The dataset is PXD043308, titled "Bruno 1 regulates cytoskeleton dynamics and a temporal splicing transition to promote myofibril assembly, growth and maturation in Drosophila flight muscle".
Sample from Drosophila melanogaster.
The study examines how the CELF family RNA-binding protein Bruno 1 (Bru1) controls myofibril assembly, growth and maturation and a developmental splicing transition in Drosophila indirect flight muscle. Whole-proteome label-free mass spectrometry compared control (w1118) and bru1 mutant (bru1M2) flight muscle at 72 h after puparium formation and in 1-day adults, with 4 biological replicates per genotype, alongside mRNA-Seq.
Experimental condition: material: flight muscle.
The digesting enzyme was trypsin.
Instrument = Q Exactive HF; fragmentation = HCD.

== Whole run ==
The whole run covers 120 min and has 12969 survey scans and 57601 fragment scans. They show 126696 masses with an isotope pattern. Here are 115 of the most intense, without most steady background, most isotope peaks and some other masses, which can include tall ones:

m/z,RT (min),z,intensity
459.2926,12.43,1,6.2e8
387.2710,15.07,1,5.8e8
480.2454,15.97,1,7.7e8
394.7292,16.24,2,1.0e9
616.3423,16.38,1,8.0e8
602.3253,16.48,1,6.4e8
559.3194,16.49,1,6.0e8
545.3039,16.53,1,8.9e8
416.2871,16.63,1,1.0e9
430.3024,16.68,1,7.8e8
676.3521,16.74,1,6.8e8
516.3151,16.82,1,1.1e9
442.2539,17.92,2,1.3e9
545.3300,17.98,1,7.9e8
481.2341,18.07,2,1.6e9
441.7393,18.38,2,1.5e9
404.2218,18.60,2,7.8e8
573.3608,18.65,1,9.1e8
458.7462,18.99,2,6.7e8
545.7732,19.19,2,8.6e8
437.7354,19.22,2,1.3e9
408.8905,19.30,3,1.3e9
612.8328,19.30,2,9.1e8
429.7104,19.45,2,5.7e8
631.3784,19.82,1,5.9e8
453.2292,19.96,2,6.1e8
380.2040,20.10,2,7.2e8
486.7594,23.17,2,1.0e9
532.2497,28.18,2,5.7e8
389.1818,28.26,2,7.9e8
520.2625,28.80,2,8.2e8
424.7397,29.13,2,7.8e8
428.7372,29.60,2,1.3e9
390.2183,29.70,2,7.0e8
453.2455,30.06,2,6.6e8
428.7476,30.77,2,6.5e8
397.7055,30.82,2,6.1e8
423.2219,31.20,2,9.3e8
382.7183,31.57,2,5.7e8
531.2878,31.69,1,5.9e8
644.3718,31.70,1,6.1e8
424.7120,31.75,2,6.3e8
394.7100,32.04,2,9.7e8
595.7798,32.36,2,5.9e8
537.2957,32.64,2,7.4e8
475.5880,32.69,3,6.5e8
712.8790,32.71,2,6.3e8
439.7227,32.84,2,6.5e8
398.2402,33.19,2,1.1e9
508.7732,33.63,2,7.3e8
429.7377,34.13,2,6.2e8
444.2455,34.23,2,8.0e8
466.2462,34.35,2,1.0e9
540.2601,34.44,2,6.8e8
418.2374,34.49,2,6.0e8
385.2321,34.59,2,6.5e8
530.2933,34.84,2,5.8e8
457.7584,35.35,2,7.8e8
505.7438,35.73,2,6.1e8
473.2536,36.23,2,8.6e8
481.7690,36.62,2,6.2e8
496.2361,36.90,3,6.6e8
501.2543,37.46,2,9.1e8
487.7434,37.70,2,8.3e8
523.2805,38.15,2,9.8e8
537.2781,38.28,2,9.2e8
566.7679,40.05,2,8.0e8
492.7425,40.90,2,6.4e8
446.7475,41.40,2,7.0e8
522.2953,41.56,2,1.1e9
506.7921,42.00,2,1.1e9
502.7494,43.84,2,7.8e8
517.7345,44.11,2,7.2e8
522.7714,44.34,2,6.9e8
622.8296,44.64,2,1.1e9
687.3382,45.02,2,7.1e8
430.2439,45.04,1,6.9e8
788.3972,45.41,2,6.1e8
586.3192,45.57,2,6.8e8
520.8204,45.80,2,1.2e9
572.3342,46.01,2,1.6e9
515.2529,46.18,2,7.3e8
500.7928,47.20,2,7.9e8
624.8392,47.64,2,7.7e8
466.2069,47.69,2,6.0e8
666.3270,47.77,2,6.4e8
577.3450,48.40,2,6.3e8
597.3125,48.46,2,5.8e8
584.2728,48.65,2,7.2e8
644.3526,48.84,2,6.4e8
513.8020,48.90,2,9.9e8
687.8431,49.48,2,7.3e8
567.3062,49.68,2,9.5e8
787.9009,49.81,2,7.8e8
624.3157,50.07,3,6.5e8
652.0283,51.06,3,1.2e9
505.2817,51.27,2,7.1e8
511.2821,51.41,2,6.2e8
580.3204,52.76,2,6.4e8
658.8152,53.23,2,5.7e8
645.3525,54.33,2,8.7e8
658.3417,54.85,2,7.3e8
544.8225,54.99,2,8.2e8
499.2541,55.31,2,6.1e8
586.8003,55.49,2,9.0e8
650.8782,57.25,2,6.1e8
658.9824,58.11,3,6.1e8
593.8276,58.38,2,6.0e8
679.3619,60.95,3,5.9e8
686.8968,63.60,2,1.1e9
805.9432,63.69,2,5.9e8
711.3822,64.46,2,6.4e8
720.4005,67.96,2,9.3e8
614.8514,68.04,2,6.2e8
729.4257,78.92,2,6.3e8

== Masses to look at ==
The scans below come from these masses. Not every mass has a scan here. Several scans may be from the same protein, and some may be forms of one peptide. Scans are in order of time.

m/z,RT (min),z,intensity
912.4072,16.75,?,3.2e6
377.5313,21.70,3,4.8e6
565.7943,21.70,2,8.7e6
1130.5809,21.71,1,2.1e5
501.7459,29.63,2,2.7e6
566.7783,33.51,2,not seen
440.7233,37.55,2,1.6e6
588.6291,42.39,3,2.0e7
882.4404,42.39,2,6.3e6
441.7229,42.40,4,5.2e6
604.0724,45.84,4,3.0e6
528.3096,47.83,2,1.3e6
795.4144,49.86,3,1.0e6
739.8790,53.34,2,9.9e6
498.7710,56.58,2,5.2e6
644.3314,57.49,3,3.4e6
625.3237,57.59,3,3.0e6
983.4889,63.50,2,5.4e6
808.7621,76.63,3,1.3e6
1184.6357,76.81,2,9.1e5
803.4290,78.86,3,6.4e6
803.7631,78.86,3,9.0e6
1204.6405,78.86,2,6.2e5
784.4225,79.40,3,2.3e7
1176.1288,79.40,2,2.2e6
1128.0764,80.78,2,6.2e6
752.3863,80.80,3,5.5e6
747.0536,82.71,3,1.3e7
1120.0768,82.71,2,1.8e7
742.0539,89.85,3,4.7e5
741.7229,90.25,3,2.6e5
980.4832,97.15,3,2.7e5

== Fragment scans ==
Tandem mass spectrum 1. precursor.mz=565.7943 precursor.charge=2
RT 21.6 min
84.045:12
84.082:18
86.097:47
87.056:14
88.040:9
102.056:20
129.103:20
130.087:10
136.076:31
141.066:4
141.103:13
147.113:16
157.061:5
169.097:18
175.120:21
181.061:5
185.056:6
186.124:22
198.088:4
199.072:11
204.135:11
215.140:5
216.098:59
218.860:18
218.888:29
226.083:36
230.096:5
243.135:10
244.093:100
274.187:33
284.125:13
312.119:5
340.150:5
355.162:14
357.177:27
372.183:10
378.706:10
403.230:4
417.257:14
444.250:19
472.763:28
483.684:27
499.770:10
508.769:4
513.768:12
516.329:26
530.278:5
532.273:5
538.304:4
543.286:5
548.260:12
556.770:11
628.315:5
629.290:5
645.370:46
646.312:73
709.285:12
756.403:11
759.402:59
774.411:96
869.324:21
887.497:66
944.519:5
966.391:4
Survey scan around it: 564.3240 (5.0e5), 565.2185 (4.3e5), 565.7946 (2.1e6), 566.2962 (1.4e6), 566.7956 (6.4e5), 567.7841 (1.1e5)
Best hit: NEIEEVNRK (confidence 0.99)
Protein: Hulk, isoform K (hlk, Q0E9N2)
Fragment matches: 84.045 = Imm-E-H2O; 84.082 = Imm-K-NH3; 86.097 = Imm-L/I; 87.056 = a1; 102.056 = Imm-E; 129.103 = y1-H2O; 130.087 = y1-NH3; 147.113 = y1; 215.140 = int EI-CO; 216.098 = a2; 226.083 = b2-H2O; 243.135 = int EI; 244.093 = b2; 340.150 = b3-NH3; 357.177 = b3; 378.706 = y6-H2O^2+; 417.257 = y3; 444.250 = y7^2+; 499.770 = y8-H2O^2+; 508.769 = y8^2+; 516.329 = y4; 645.370 = y5; 756.403 = y6-H2O; 774.411 = y6; 887.497 = y7

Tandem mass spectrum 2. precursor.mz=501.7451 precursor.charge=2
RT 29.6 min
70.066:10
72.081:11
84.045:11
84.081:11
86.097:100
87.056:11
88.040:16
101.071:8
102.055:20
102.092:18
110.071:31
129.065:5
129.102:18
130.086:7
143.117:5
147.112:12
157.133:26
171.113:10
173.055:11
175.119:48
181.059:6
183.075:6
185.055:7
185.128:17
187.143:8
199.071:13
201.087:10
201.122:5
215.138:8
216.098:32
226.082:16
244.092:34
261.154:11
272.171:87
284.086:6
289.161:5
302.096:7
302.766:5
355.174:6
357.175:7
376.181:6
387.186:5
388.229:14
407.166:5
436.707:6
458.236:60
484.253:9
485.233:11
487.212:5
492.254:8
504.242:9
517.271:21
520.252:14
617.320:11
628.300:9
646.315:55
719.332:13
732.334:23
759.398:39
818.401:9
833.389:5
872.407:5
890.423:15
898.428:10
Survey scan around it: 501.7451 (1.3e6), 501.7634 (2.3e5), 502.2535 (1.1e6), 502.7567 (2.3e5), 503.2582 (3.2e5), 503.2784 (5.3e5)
Against scan 1, this peptide measures about 128.10 Da lighter. Shared peaks include scan 1's b2 and b3. Shifted by that mass: that scan's y3 to 289.161 (y2 here), y4 to 388.229 (y3 here), y5 to 517.271 (y4 here), y6 to 646.315 (y5 here), y7 to 759.398 (y6 here).
Best hit: NEIEEVNR (confidence 0.99)
Protein: Hulk, isoform K (hlk, Q0E9N2)
Fragment matches: 72.081 = Imm-V; 84.045 = Imm-E-H2O; 86.097 = Imm-L/I; 87.056 = a1; 102.055 = Imm-E; 175.119 = y1; 216.098 = a2; 226.082 = b2-H2O; 244.092 = b2; 289.161 = y2; 357.175 = b3; 388.229 = y3; 517.271 = y4; 628.300 = y5-H2O; 646.315 = y5; 759.398 = y6

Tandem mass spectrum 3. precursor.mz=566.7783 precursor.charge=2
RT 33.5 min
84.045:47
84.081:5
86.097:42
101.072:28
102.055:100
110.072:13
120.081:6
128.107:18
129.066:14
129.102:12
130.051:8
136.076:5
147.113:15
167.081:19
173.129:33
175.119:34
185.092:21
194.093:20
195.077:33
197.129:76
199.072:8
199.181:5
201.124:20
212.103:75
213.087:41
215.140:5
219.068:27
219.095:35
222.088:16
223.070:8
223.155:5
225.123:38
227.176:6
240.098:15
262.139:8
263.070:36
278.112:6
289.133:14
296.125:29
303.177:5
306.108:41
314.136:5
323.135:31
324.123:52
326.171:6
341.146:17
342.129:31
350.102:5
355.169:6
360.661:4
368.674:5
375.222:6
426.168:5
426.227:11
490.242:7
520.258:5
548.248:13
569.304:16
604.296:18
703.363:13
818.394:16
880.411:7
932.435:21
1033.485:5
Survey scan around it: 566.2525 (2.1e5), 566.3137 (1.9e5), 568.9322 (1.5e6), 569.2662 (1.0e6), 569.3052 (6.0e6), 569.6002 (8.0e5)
Best hit: VTNDVNDLDK (confidence 0.99)
Protein: Unextended protein (uex, A0A0B7P9G0)
Fragment matches: 84.081 = Imm-K-NH3; 86.097 = Imm-L/I; 129.102 = y1-H2O; 147.113 = y1; 173.129 = a2; 201.124 = b2; 262.139 = y2; 375.222 = y3; 604.296 = y5; 703.363 = y6; 818.394 = y7; 932.435 = y8; 1033.485 = y9

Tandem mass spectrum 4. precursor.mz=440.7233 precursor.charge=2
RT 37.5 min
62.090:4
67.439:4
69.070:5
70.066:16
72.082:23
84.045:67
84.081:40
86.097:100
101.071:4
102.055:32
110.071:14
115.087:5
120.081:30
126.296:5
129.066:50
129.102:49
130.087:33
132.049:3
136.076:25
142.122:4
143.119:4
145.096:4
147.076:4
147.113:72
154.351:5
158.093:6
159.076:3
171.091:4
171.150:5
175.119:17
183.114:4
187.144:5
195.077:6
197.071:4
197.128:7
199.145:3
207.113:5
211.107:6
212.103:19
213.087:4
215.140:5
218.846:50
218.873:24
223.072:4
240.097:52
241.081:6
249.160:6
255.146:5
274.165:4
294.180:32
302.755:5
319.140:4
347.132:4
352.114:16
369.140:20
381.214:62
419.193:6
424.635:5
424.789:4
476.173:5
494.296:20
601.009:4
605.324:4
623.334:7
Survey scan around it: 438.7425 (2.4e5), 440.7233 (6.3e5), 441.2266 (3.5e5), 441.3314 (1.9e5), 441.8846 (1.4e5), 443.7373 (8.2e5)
Best hit: EQELSFK (confidence 0.99)
Protein: Coiled-coil-helix-coiled-coil-helix domain-containing protein 7 (Dmel\CG4186, Q9VPC2)
Fragment matches: 84.045 = Imm-E-H2O; 84.081 = Imm-K-NH3; 86.097 = Imm-L/I; 101.071 = Imm-Q; 102.055 = a1; 120.081 = Imm-F; 129.102 = y1-H2O; 130.087 = y1-NH3; 147.113 = y1; 240.097 = b2-H2O; 241.081 = b2-NH3; 294.180 = y2; 369.140 = b3-H2O; 381.214 = y3; 494.296 = y4; 605.324 = y5-H2O; 623.334 = y5

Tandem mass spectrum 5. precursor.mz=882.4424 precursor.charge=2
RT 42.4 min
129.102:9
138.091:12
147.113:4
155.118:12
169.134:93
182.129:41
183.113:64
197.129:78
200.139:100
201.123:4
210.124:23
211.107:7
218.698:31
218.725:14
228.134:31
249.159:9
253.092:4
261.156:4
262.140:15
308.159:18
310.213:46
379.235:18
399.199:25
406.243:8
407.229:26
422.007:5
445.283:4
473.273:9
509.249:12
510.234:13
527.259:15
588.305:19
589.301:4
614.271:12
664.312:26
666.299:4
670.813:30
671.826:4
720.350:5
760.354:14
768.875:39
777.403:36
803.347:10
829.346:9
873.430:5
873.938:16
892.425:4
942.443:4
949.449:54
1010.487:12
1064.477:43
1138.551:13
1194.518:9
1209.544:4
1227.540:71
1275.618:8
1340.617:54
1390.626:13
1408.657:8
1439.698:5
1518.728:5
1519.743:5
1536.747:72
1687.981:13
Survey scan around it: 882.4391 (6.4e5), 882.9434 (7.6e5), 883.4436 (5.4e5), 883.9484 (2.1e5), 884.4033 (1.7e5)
Best hit: QVPVLYDGDLHQHDK (confidence 0.99)
Protein: Hulk, isoform K (hlk, Q0E9N2)
Fragment matches: 129.102 = y1-H2O; 147.113 = y1; 169.134 = int VP-CO; 197.129 = int VP; 200.139 = a2; 210.124 = b2-H2O; 211.107 = b2-NH3; 228.134 = b2; 253.092 = int HD; 262.140 = y2; 308.159 = b3-NH3; 310.213 = int PVL; 399.199 = y3; 406.243 = b4-H2O; 407.229 = b4-NH3; 473.273 = int PVLY; 509.249 = y4-H2O; 510.234 = y4-NH3; 527.259 = y4; 588.305 = int PVLYD; 614.271 = y10^2+; 664.312 = y5; 670.813 = y11^2+; 720.350 = y12^2+; 760.354 = y13-NH3^2+; 768.875 = y13^2+; 777.403 = y6; 873.430 = p-H2O^2+; 873.938 = p-NH3^2+; 892.425 = y7; 949.449 = y8; 1064.477 = y9; 1209.544 = y10-H2O; 1227.540 = y10; 1340.617 = y11; 1439.698 = y12; 1518.728 = y13-H2O; 1519.743 = y13-H2O isotope; 1536.747 = y13

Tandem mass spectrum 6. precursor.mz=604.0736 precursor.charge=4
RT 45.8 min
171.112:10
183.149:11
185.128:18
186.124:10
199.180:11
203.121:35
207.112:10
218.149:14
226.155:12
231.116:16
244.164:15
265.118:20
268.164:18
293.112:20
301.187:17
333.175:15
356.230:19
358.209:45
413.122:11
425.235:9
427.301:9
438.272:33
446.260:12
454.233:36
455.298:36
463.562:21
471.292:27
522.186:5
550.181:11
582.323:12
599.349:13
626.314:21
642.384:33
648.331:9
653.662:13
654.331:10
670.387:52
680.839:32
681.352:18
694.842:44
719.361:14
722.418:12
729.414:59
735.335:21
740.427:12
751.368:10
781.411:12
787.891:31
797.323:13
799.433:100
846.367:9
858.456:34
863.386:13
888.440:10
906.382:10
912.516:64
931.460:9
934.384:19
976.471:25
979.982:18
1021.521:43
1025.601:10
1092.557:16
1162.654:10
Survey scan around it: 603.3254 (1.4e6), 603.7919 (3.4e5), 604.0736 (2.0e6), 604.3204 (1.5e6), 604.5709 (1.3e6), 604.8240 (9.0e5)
Best hit: K[Carbamidomethyl]VAVPSTVHC[Carbamidomethyl]DHLIEAQIGGPK (confidence 0.75); else [Carbamidomethyl]-KVAVPSTVHC[Carbamidomethyl]DHLIEAQIGGPK (confidence 0.10)
Protein: Aconitate hydratase, mitochondrial (mAcon1, Q9VIE8)
Fragment matches (best match): 171.112 = int VA; 226.155 = y2-H2O; 244.164 = y2; 268.164 = b2-NH3; 301.187 = y3; 356.230 = b3; 358.209 = y4; 413.122 = int HC[Carbamidomethyl]D; 427.301 = a4; 438.272 = b4-NH3; 455.298 = b4; 463.562 = b12^3+; 471.292 = y5; 550.181 = int HC[Carbamidomethyl]DH; 582.323 = y6-NH3; 599.349 = y6; 626.314 = b11^2+; 648.331 = b17^3+; 653.662 = y18^3+; 670.387 = y7; 694.842 = b12^2+; 719.361 = y13^2+; 722.418 = b7-H2O; 740.427 = b7; 781.411 = y8-H2O; 787.891 = y14^2+; 799.433 = y8; 912.516 = y9; 931.460 = y17^2+; 979.982 = y18^2+; 1025.601 = y10; 1162.654 = y11

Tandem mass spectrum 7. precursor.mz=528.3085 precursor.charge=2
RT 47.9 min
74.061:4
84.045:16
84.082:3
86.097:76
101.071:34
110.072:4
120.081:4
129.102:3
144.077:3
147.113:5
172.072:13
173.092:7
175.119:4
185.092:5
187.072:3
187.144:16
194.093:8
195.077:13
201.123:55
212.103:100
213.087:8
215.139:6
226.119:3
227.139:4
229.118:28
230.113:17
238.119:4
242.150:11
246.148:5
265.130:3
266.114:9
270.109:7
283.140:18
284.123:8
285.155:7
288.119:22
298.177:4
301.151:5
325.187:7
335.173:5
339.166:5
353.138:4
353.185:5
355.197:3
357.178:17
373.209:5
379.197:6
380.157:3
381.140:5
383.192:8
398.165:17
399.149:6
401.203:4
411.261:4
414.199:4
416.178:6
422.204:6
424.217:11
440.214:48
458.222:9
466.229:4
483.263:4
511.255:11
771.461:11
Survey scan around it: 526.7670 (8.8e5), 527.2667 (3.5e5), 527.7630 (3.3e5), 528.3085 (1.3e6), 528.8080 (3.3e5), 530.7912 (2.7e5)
Best hit: NGIPTVLVDK (confidence 0.90)
Protein: Unextended protein (uex, A0A0B7P9G0)
Fragment matches: 74.061 = Imm-T; 84.082 = Imm-K-NH3; 86.097 = Imm-L/I; 129.102 = y1-H2O; 144.077 = a2; 147.113 = y1; 172.072 = b2; 285.155 = b3; 466.229 = b5-NH3; 771.461 = y7

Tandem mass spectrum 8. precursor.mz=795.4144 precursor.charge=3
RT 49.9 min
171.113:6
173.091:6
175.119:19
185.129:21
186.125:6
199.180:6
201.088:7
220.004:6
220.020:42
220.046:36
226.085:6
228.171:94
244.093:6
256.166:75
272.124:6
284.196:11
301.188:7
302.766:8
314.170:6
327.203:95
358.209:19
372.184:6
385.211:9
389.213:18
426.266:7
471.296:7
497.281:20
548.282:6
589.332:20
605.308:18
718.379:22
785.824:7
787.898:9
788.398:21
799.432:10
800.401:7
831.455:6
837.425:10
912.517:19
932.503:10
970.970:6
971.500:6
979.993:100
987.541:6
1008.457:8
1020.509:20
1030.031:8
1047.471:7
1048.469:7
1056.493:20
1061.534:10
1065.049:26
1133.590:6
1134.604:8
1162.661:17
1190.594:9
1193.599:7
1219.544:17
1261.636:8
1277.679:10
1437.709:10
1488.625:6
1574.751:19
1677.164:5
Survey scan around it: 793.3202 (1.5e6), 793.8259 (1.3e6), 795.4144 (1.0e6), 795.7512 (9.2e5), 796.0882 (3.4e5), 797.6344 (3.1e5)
Best hit: K[Formyl]VAVPSTVHC[Carbamidomethyl]DHLIEAQIGGPK (confidence 0.90)
Protein: Aconitate hydratase, mitochondrial (mAcon1, Q9VIE8)
Fragment matches: 171.113 = int VA; 173.091 = int EA-CO; 201.088 = int EA; 228.171 = a2; 256.166 = b2; 301.188 = y3; 314.170 = int IEA; 327.203 = b3; 358.209 = y4; 385.211 = int VPST; 471.296 = y5; 787.898 = y14^2+; 799.432 = y8; 837.425 = y15^2+; 912.517 = y9; 979.993 = y18^2+; 1065.049 = y20^2+; 1162.661 = y11; 1277.679 = y12; 1437.709 = y13

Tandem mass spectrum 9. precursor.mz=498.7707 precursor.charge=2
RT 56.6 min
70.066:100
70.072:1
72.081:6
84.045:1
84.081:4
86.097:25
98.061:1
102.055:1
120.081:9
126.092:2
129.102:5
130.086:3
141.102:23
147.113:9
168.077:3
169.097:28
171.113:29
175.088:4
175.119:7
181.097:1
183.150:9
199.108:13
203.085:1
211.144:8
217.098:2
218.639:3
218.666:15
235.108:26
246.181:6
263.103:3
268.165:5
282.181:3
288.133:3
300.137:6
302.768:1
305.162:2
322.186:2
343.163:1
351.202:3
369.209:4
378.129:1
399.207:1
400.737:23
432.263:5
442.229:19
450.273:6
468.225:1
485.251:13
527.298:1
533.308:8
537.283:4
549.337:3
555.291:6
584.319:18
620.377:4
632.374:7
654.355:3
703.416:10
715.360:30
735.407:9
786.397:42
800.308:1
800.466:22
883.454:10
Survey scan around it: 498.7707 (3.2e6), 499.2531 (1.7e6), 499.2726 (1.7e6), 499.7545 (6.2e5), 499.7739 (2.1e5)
Best hit: LPAMVYFR (confidence 0.99)
Protein: Hulk, isoform K (hlk, Q0E9N2)
Fragment matches: 70.066 = Imm-P; 72.081 = Imm-V; 86.097 = Imm-L/I; 120.081 = Imm-F; 141.102 = int PA-CO; 169.097 = int PA; 175.119 = y1; 183.150 = a2; 203.085 = int AM; 211.144 = b2; 282.181 = b3; 300.137 = int PAM; 305.162 = y2-NH3; 322.186 = y2; 399.207 = int PAMV; 442.229 = y7^2+; 468.225 = y3-NH3; 485.251 = y3; 584.319 = y4; 715.360 = y5; 786.397 = y6; 883.454 = y7
Likely interfering peptide: DFDAVGFVK (2+), giving 147.113 = y1; 246.181 = y2; 263.103 = b2; 378.129 = b3; 450.273 = y4; 549.337 = y5; 620.377 = y6; 735.407 = y7

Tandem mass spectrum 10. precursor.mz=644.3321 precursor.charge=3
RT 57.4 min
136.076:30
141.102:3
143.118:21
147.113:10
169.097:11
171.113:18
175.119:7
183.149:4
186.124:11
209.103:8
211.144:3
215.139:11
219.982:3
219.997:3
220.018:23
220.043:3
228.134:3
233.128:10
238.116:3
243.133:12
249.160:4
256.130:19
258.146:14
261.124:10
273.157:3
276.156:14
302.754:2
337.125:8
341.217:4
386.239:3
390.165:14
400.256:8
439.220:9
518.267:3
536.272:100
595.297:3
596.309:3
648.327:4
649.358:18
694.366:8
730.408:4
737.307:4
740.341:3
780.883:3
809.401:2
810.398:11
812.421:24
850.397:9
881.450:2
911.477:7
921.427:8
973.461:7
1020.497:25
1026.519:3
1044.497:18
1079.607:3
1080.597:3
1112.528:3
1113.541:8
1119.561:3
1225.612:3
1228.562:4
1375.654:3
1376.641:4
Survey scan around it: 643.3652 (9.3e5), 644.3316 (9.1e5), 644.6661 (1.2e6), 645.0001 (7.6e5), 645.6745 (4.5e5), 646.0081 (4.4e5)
Best hit: VALSK[Carbamidomethyl]FDSDVYLPYEK (confidence 0.65); else [Carbamidomethyl]-VALSKFDSDVYLPYEK (confidence 0.10)
Protein: Aconitate hydratase, mitochondrial (mAcon1, Q9VIE8), if the peptide is right
Fragment matches (best match): 136.076 = Imm-Y; 143.118 = a2; 147.113 = y1; 171.113 = b2; 183.149 = int LP-CO; 211.144 = int LP; 233.128 = int PY-CO; 258.146 = y2-H2O; 261.124 = int PY; 273.157 = int SK[Carbamidomethyl]; 276.156 = y2; 386.239 = int LSK[Carbamidomethyl]; 390.165 = int PYE; 439.220 = y3; 518.267 = y4-H2O; 536.272 = y4; 649.358 = y5; 780.883 = y12^2+; 812.421 = y6; 911.477 = y7; 1020.497 = b9; 1026.519 = y8; 1113.541 = y9; 1119.561 = b10; 1228.562 = y10; 1375.654 = y11

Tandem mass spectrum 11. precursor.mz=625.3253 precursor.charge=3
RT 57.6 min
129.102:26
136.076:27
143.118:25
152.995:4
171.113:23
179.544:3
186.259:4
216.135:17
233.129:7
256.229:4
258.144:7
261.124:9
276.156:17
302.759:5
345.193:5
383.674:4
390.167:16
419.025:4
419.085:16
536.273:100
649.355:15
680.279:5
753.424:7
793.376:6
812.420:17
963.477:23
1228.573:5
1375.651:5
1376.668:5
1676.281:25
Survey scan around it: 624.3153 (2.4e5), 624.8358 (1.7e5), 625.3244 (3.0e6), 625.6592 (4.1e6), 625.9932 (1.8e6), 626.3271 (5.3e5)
Best hit: VALSKFDSDVYLPYEK (confidence 0.99)
Protein: Aconitate hydratase, mitochondrial (mAcon1, Q9VIE8)
Fragment matches: 129.102 = y1-H2O; 136.076 = Imm-Y; 143.118 = a2; 171.113 = b2; 216.135 = int SK; 233.129 = int PY-CO; 258.144 = y2-H2O; 261.124 = int PY; 276.156 = y2; 390.167 = int PYE; 536.273 = y4; 649.355 = y5; 812.420 = y6; 963.477 = b9; 1228.573 = y10; 1375.651 = y11

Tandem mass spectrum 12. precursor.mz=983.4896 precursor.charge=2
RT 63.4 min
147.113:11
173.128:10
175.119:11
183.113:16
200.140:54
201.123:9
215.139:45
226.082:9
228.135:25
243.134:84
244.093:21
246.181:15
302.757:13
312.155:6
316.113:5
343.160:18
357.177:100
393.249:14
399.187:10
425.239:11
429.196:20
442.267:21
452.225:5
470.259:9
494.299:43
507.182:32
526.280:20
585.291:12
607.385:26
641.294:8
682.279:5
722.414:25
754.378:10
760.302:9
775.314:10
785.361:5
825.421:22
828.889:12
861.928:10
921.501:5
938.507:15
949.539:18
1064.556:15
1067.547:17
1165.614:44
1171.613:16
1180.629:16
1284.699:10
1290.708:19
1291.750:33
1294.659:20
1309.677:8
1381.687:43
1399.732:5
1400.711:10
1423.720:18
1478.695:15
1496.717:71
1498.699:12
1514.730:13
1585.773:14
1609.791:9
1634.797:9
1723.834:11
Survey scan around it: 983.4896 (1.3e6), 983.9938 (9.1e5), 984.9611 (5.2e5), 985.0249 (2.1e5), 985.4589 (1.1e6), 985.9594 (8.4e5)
Best hit: LENIDSETDNLDITFVK (confidence 0.99)
Protein: Hulk, isoform K (hlk, Q0E9N2)
Fragment matches: 147.113 = y1; 200.140 = int NI-CO; 215.139 = a2; 226.082 = int EN-H2O; 228.135 = int NI; 243.134 = b2; 244.093 = int EN; 246.181 = y2; 343.160 = int NID; 357.177 = b3; 393.249 = y3; 442.267 = a4; 470.259 = b4; 494.299 = y4; 585.291 = b5; 607.385 = y5; 722.414 = y6; 949.539 = y8; 1064.556 = y9; 1165.614 = y10; 1294.659 = y11; 1381.687 = y12; 1478.695 = y13-H2O; 1496.717 = y13; 1609.791 = y14; 1723.834 = y15

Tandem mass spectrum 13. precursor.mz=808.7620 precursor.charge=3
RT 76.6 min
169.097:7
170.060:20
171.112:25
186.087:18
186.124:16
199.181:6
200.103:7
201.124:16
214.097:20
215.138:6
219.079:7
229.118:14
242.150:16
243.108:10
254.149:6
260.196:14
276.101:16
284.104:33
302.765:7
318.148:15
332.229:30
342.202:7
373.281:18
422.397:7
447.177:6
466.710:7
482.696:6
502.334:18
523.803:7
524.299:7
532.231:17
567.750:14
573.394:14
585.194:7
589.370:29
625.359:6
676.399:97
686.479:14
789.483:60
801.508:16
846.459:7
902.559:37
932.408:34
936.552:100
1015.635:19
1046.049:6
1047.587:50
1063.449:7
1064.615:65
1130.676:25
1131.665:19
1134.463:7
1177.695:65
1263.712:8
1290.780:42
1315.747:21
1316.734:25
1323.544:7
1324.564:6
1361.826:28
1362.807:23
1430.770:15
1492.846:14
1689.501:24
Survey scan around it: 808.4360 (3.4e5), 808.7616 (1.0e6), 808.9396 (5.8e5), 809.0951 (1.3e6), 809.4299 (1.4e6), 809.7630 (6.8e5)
Best hit: VAM[Oxidation]QDATAQMALLQFISSGLK[Carbamidomethyl]K (confidence 0.55); else VAM[Oxidation]QDATAQMALLQFISSGLKK[Carbamidomethyl] (confidence 0.20)
Protein: Aconitate hydratase, mitochondrial (mAcon1, Q9VIE8), if the peptide is right
Fragment matches (best match): 171.112 = b2; 200.103 = int AQ; 201.124 = int IS; 219.079 = int AM[Oxidation]; 242.150 = int LQ; 254.149 = b3-CH4SO; 276.101 = int M[Oxidation]Q; 318.148 = b3; 332.229 = y2; 502.334 = y4; 523.803 = y9-H2O^2+; 524.299 = y9-NH3^2+; 589.370 = y5; 676.399 = y6; 789.483 = y7; 932.408 = b9; 936.552 = y8; 1047.587 = y9-NH3; 1063.449 = b10; 1064.615 = y9; 1177.695 = y10; 1290.780 = y11; 1361.826 = y12; 1492.846 = y13

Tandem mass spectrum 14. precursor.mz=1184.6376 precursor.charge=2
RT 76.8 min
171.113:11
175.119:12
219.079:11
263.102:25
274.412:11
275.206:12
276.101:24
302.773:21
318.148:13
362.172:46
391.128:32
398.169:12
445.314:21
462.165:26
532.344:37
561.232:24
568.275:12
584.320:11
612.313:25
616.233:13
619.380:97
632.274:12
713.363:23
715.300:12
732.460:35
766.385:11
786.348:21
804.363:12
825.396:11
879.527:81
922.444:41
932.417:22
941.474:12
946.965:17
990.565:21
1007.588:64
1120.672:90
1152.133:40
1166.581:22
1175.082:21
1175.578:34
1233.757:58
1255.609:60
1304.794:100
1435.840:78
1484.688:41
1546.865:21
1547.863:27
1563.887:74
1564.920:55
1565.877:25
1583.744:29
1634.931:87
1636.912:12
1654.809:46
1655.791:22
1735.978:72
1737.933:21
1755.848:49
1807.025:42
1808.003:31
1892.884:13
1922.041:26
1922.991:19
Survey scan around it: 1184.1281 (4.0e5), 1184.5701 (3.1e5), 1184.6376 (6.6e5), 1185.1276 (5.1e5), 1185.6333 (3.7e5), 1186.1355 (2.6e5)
Best hit: VAM[Oxidation]QDATAQMALLQFISSGLKK as its M+1 isotope (confidence 0.90)
Protein: Aconitate hydratase, mitochondrial (mAcon1, Q9VIE8)
Fragment matches: 171.113 = b2; 219.079 = int AM[Oxidation]; 275.206 = y2; 276.101 = int M[Oxidation]Q; 318.148 = b3; 391.128 = int M[Oxidation]QD; 445.314 = y4; 462.165 = int AM[Oxidation]QD; 532.344 = y5; 561.232 = b5; 568.275 = b6-CH4SO; 619.380 = y6; 632.274 = b6; 715.300 = b7-H2O; 732.460 = y7; 786.348 = b8-H2O; 804.363 = b8; 879.527 = y8; 932.417 = b9; 990.565 = y9-NH3; 1007.588 = y9; 1120.672 = y10; 1233.757 = y11; 1304.794 = y12; 1435.840 = y13; 1546.865 = y14-NH3; 1547.863 = y14-NH3 isotope; 1563.887 = y14; 1634.931 = y15; 1735.978 = y16; 1807.025 = y17; 1922.041 = y18

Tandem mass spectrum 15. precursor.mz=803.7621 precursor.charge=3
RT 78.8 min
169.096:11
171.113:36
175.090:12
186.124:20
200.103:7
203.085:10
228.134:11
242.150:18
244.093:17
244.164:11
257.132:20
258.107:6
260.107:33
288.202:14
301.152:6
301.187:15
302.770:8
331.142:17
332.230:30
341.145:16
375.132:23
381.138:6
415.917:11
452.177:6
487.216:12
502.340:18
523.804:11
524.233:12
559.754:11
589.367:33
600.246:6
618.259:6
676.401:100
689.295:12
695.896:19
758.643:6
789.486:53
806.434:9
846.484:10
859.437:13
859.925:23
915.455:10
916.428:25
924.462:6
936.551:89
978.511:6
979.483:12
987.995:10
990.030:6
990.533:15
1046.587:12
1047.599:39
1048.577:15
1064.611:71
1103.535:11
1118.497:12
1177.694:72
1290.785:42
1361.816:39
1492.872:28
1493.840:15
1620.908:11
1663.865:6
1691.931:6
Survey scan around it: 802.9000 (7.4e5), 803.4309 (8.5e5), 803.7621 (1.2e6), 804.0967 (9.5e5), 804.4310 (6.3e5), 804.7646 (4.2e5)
Best hit: VAMQDATAQMALLQFISSGLK[Carboxymethyl]K (confidence 0.30)
Protein: Aconitate hydratase, mitochondrial (mAcon1, Q9VIE8), if the peptide is right
Fragment matches: 171.113 = b2; 990.533 = y18^2+; 1048.577 = y9-NH3; 1118.497 = b11; 1493.840 = y13

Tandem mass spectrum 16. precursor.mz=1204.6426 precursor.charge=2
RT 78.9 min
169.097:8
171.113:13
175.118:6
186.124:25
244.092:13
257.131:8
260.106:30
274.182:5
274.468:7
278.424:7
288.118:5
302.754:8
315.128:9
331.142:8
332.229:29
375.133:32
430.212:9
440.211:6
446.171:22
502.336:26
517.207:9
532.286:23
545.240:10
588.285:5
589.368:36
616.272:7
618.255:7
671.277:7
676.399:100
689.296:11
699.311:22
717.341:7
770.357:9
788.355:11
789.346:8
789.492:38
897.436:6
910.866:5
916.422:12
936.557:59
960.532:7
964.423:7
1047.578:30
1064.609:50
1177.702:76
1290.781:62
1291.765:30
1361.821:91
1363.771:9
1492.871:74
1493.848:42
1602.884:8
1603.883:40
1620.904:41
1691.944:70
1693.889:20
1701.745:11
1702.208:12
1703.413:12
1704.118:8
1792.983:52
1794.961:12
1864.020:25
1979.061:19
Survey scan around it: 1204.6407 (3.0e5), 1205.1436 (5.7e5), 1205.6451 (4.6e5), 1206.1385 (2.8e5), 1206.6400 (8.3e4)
Best hit: VAMQDATAQMALLQFISSGLK[Carbamidomethyl]K (confidence 0.55); else VAMQDATAQMALLQFISSGLKK[Carbamidomethyl] (confidence 0.20)
Protein: Aconitate hydratase, mitochondrial (mAcon1, Q9VIE8), if the peptide is right
Fragment matches (best match): 171.113 = b2; 244.092 = int QD; 260.106 = int MQ; 288.118 = int DAT; 315.128 = int QDA; 331.142 = int AMQ; 332.229 = y2; 375.133 = int MQD; 430.212 = b4; 446.171 = int AMQD; 502.336 = y4; 545.240 = b5; 588.285 = a6; 589.368 = y5; 616.272 = b6; 676.399 = y6; 699.311 = b7-H2O; 770.357 = b8-H2O; 788.355 = b8; 789.492 = y7; 916.422 = b9; 936.557 = y8; 1047.578 = y9-NH3; 1064.609 = y9; 1177.702 = y10; 1290.781 = y11; 1361.821 = y12; 1492.871 = y13; 1602.884 = y14-H2O; 1603.883 = y14-NH3; 1620.904 = y14; 1691.944 = y15; 1792.983 = y16; 1864.020 = y17; 1979.061 = y18

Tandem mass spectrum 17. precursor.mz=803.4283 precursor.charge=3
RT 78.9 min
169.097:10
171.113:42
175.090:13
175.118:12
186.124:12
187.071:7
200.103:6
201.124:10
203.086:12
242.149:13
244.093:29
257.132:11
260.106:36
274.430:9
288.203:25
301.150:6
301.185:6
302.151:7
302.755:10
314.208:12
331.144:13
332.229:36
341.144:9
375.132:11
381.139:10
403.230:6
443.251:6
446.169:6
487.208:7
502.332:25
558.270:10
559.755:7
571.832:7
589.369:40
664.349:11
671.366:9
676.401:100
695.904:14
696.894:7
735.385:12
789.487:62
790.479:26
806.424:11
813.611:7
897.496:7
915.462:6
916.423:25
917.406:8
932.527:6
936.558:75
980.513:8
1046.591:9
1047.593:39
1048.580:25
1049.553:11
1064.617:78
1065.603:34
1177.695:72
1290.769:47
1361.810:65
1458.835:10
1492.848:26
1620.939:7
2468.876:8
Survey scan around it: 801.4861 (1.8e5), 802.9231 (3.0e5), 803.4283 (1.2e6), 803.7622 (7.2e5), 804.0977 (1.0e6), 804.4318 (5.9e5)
Best hit: VAMQDATAQMALLQFISSGLK[Carbamidomethyl]K (confidence 0.55); else VAMQDATAQMALLQFISSGLKK[Carbamidomethyl] (confidence 0.20)
Protein: Aconitate hydratase, mitochondrial (mAcon1, Q9VIE8), if the peptide is right
Fragment matches (best match): 171.113 = b2; 175.090 = int AM-CO; 187.071 = int DA; 200.103 = int AQ; 201.124 = int IS; 203.086 = int AM; 242.149 = int LQ; 244.093 = int QD; 260.106 = int MQ; 301.150 = int TAQ; 302.151 = b3; 331.144 = int AMQ; 332.229 = y2; 375.132 = int MQD; 446.169 = int AMQD; 502.332 = y4; 589.369 = y5; 676.401 = y6; 789.487 = y7; 916.423 = b9; 932.527 = y17^2+; 936.558 = y8; 1046.591 = y9-H2O; 1047.593 = y9-NH3; 1064.617 = y9; 1177.695 = y10; 1290.769 = y11; 1361.810 = y12; 1492.848 = y13; 1620.939 = y14

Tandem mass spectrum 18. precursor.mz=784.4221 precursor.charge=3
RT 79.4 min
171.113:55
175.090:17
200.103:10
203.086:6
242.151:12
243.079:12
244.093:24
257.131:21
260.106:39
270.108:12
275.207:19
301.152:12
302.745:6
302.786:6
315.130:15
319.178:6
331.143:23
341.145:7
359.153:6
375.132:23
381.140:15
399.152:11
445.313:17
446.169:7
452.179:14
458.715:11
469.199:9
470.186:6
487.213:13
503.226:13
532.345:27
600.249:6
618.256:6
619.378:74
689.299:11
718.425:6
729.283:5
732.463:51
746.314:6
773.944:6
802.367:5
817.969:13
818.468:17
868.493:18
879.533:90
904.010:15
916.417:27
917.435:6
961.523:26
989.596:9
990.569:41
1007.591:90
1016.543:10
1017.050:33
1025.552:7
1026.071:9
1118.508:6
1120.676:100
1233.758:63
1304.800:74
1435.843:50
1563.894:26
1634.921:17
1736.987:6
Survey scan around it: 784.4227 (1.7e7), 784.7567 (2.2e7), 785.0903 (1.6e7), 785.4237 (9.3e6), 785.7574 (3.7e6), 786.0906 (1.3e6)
Best hit: VAMQDATAQMALLQFISSGLKK (confidence 0.99)
Protein: Aconitate hydratase, mitochondrial (mAcon1, Q9VIE8)
Fragment matches: 171.113 = b2; 175.090 = int AM-CO; 200.103 = int AQ; 203.086 = int AM; 242.151 = int LQ; 244.093 = int QD; 260.106 = int MQ; 275.207 = y2; 301.152 = int TAQ; 315.130 = int QDA; 331.143 = int AMQ; 375.132 = int MQD; 445.313 = y4; 446.169 = int AMQD; 532.345 = y5; 619.378 = y6; 718.425 = y13^2+; 732.463 = y7; 773.944 = y14-NH3^2+; 817.969 = y15^2+; 818.468 = y15^2+ isotope; 868.493 = y16^2+; 879.533 = y8; 904.010 = y17^2+; 916.417 = b9; 961.523 = y18^2+; 990.569 = y9-NH3; 1007.591 = y9; 1016.543 = y19-H2O^2+; 1017.050 = y19-NH3^2+; 1025.552 = y19^2+; 1118.508 = b11; 1120.676 = y10; 1233.758 = y11; 1304.800 = y12; 1435.843 = y13; 1563.894 = y14; 1634.921 = y15

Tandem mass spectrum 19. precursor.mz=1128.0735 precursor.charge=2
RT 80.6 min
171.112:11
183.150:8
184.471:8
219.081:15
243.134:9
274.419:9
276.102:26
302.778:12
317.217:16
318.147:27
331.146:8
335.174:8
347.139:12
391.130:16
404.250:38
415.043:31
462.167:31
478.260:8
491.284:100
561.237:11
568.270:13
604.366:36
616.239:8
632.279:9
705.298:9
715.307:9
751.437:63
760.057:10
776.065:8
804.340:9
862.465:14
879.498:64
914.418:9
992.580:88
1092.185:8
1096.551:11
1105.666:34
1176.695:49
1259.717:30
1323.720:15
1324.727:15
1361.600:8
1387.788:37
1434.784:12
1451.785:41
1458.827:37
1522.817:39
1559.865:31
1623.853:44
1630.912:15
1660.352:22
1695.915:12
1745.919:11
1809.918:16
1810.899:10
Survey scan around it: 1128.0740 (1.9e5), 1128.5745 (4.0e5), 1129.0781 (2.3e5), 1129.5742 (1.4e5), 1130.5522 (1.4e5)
Best hit: VAM[Oxidation]QDATAQM[Oxidation]ALLQFISSGLK (confidence 0.99)
Protein: Aconitate hydratase, mitochondrial (mAcon1, Q9VIE8)
Fragment matches: 171.112 = b2; 219.081 = int AM[Oxidation]; 276.102 = int M[Oxidation]Q; 317.217 = y3; 318.147 = b3; 347.139 = int AM[Oxidation]Q; 391.130 = int M[Oxidation]QD; 404.250 = y4; 462.167 = int AM[Oxidation]QD; 491.284 = y5; 561.237 = b5; 568.270 = b6-CH4SO; 604.366 = y6; 632.279 = b6; 715.307 = b7-H2O; 751.437 = y7; 804.340 = b8; 862.465 = y8-NH3; 879.498 = y8; 914.418 = b9-H2O; 992.580 = y9; 1105.666 = y10; 1176.695 = y11; 1323.720 = y12; 1324.727 = y12 isotope; 1387.788 = y13-CH4SO; 1434.784 = y13-NH3; 1451.785 = y13; 1458.827 = y14-CH4SO; 1522.817 = y14; 1559.865 = y15-CH4SO; 1623.853 = y15; 1630.912 = y16-CH4SO; 1809.918 = y17

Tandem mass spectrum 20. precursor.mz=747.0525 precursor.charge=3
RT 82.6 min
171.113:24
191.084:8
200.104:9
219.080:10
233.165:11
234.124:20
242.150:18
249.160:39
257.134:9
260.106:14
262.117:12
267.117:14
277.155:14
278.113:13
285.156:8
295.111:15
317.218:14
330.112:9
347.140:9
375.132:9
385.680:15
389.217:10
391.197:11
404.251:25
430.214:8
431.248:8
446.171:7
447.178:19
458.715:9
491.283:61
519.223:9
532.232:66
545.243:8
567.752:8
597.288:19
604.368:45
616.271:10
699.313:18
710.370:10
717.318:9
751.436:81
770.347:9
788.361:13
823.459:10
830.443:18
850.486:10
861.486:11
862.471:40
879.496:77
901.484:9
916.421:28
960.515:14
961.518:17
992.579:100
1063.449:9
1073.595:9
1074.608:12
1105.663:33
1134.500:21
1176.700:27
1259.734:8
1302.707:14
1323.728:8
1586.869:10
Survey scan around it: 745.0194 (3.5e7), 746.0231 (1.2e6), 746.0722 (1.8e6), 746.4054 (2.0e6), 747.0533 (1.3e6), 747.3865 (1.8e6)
Compared with scan 19, this peptide measures about 16.00 Da lighter. Shared peaks include scan 19's y5, y6, y7, y8, y9, y10, y11 and y12. Shifted by that mass: scan 19's b5 to 545.243, b6 to 616.271, b8 to 788.361.
Best hit: VAMQDATAQM[Oxidation]ALLQFISSGLK (confidence 0.99)
Protein: Aconitate hydratase, mitochondrial (mAcon1, Q9VIE8)
Fragment matches: 171.113 = b2; 191.084 = int M[Oxidation]A-CO; 200.104 = int AQ; 219.080 = int M[Oxidation]A; 242.150 = int LQ; 260.106 = int MQ; 317.218 = y3; 347.140 = int AQM[Oxidation]; 375.132 = int MQD; 389.217 = int LQF; 404.251 = y4; 430.214 = b4; 431.248 = y8-H2O^2+; 446.171 = int AMQD; 491.283 = y5; 545.243 = b5; 604.368 = y6; 616.271 = b6; 699.313 = b7-H2O; 717.318 = b7; 751.436 = y7; 770.347 = b8-H2O; 788.361 = b8; 861.486 = y8-H2O; 862.471 = y8-NH3; 879.496 = y8; 916.421 = b9; 992.579 = y9; 1063.449 = b10; 1105.663 = y10; 1134.500 = b11; 1176.700 = y11; 1259.734 = y12-CH4SO; 1323.728 = y12

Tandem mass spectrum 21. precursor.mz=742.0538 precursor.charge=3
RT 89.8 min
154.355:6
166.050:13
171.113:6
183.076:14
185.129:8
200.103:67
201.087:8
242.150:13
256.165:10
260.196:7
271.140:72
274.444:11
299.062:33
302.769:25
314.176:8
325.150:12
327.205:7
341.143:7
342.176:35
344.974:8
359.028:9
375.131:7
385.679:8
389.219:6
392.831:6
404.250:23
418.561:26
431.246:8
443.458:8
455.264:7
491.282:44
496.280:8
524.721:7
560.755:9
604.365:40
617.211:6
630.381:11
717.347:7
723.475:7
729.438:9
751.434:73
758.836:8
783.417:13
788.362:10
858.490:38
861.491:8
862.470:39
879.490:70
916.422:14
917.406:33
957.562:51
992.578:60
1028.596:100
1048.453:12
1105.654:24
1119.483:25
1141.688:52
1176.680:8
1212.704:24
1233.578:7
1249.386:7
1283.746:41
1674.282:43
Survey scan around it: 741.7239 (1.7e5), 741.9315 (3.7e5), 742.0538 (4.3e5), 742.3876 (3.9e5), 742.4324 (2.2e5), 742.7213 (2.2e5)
Compared with scan 20, the neutral mass is about 15.00 Da lighter. Shared peaks include scan 20's b8, y4, y5, y6, y7, y8, y9 and y10. Shifted by that mass: that scan's b10 to 1048.453, b11 to 1119.483.
Best hit: VAMQDATAQ[Deamidated]MALLQFISSGLK (confidence 0.60); else VAMQDATAQMALLQFISSGLK as its M+1 isotope (confidence 0.15); else VAMQ[Deamidated]DATAQMALLQFISSGLK (confidence 0.15)
Protein: Aconitate hydratase, mitochondrial (mAcon1, Q9VIE8)
Fragment matches (best match): 171.113 = b2; 260.196 = y2; 375.131 = int MQD; 389.219 = int LQF; 404.250 = y4; 431.246 = y8-H2O^2+; 491.282 = y5; 604.365 = y6; 751.434 = y7; 788.362 = b8; 861.491 = y8-H2O; 862.470 = y8-NH3; 879.490 = y8; 917.406 = b9; 992.578 = y9; 1048.453 = b10; 1105.654 = y10; 1119.483 = b11

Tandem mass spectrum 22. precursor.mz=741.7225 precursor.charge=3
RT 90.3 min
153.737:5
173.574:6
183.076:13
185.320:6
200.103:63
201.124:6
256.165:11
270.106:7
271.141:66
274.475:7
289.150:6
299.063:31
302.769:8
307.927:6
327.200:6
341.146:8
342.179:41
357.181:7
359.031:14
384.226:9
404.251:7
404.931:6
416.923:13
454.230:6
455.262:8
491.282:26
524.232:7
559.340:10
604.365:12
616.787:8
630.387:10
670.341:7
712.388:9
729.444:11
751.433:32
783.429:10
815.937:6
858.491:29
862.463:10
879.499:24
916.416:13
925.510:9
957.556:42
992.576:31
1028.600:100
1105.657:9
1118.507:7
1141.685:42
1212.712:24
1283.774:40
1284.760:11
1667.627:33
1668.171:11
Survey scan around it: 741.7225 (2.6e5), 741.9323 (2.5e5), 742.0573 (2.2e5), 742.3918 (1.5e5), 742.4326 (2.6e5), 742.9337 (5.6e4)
Against scan 20, the neutral mass is about 15.99 Da lighter. Recurring here: that scan's b9, y4, y5, y6, y7, y8, y9 and y10. Shifted by that mass: that scan's b11 to 1118.507.
Best hit: VAMQDATAQMALLQFISSGLK (confidence 0.90)
Protein: Aconitate hydratase, mitochondrial (mAcon1, Q9VIE8)
Fragment matches: 404.251 = y4; 491.282 = y5; 604.365 = y6; 751.433 = y7; 862.463 = y8-NH3; 879.499 = y8; 916.416 = b9; 992.576 = y9; 1105.657 = y10; 1118.507 = b11
Likely interfering peptide: AQAAIAVEVAEALVK (2+), giving 200.103 = b2; 271.141 = b3; 342.179 = b4; 455.262 = b5; 559.340 = y5; 729.444 = y7; 858.491 = y8; 957.556 = y9; 1028.600 = y10; 1141.685 = y11; 1212.712 = y12

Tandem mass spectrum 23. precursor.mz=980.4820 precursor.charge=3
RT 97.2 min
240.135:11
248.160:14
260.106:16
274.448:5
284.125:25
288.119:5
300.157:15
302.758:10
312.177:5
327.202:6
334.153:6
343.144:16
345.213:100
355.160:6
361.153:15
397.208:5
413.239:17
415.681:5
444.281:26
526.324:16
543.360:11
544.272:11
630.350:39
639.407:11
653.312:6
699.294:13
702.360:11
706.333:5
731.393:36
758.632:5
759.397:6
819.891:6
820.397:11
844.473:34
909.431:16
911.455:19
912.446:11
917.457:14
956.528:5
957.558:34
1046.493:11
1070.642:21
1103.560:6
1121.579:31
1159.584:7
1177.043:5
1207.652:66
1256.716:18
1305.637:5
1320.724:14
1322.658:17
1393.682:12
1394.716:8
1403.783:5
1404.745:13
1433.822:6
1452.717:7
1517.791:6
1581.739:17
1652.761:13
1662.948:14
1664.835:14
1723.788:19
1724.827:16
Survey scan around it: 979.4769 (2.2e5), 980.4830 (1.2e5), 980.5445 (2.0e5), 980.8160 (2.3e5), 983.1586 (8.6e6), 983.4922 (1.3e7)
Best hit: MQTLIDMAAQIAAGMAYLESQNYIHR (confidence 0.99)
Protein: Tyrosine-protein kinase Src42A (Src42A, Q9V9J3)
Fragment matches: 260.106 = b2; 312.177 = y2; 343.144 = b3-H2O; 361.153 = b3; 653.312 = y10-NH3^2+; 702.360 = b6; 917.457 = y7; 1046.493 = y8; 1159.584 = y9; 1177.043 = y21^2+; 1305.637 = y10-NH3; 1322.658 = y10; 1393.682 = y11; 1581.739 = y13; 1652.761 = y14; 1723.788 = y15

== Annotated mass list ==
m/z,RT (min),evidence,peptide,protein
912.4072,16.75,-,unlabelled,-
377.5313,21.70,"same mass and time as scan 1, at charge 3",NEIEEVNRK,hlk
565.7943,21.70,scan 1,NEIEEVNRK,hlk
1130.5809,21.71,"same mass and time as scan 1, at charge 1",NEIEEVNRK,hlk
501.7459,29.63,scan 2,NEIEEVNR,hlk
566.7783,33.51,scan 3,VTNDVNDLDK,uex
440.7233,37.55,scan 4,EQELSFK,Coiled-coil-helix-coiled-coil-helix domain-containing protein 7 (Q9VPC2)
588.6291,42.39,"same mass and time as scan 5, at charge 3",QVPVLYDGDLHQHDK,hlk
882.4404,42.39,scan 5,QVPVLYDGDLHQHDK,hlk
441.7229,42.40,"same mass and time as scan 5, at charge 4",QVPVLYDGDLHQHDK,hlk
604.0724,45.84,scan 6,K[Carbamidomethyl]VAVPSTVHC[Carbamidomethyl]DHLIEAQIGGPK (site uncertain),mAcon1
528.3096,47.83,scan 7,NGIPTVLVDK,uex
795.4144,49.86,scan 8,K[Formyl]VAVPSTVHC[Carbamidomethyl]DHLIEAQIGGPK,mAcon1
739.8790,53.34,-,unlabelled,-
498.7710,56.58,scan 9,LPAMVYFR,hlk
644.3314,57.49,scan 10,VALSK[Carbamidomethyl]FDSDVYLPYEK (uncertain),"mAcon1, if the peptide is right"
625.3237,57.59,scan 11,VALSKFDSDVYLPYEK,mAcon1
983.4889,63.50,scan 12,LENIDSETDNLDITFVK,hlk
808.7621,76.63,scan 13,VAM[Oxidation]QDATAQMALLQFISSGLK[Carbamidomethyl]K (uncertain),"mAcon1, if the peptide is right"
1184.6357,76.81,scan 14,VAM[Oxidation]QDATAQMALLQFISSGLKK as its M+1 isotope,mAcon1
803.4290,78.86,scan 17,VAMQDATAQMALLQFISSGLK[Carbamidomethyl]K (uncertain),"mAcon1, if the peptide is right"
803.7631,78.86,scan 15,VAMQDATAQMALLQFISSGLK[Carboxymethyl]K (only a guess),"mAcon1, if the peptide is right"
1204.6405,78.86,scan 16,VAMQDATAQMALLQFISSGLK[Carbamidomethyl]K (uncertain),"mAcon1, if the peptide is right"
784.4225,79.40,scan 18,VAMQDATAQMALLQFISSGLKK,mAcon1
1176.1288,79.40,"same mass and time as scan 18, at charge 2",VAMQDATAQMALLQFISSGLKK,mAcon1
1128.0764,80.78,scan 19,VAM[Oxidation]QDATAQM[Oxidation]ALLQFISSGLK,mAcon1
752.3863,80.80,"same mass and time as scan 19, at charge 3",VAM[Oxidation]QDATAQM[Oxidation]ALLQFISSGLK,mAcon1
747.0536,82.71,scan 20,VAMQDATAQM[Oxidation]ALLQFISSGLK,mAcon1
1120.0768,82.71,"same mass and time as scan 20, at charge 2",VAMQDATAQM[Oxidation]ALLQFISSGLK,mAcon1
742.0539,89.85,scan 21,VAMQDATAQ[Deamidated]MALLQFISSGLK (modification uncertain),mAcon1
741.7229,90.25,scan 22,VAMQDATAQMALLQFISSGLK,mAcon1
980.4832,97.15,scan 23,MQTLIDMAAQIAAGMAYLESQNYIHR,Src42A

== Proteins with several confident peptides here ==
- Scans 1, 2, 5, 9 and 12: 5 peptides of Hulk, isoform K (hlk, Q0E9N2). These scans cover residues 1570-1584, 1599-1607, 1638-1654 and 1669-1676 of its 1746 residues.
- Scans 3 and 7: 2 peptides of Unextended protein (uex, A0A0B7P9G0). These scans cover residues 72-81 and 350-359 of its 834 residues.
- Scans 6, 8, 11, 14, 18, 19, 20, 21 and 22: 4 peptides of Aconitate hydratase, mitochondrial (mAcon1, Q9VIE8). These scans cover residues 39-54 and 103-145 of its 787 residues. Scans 10, 13, 15, 16 and 17 may belong here too.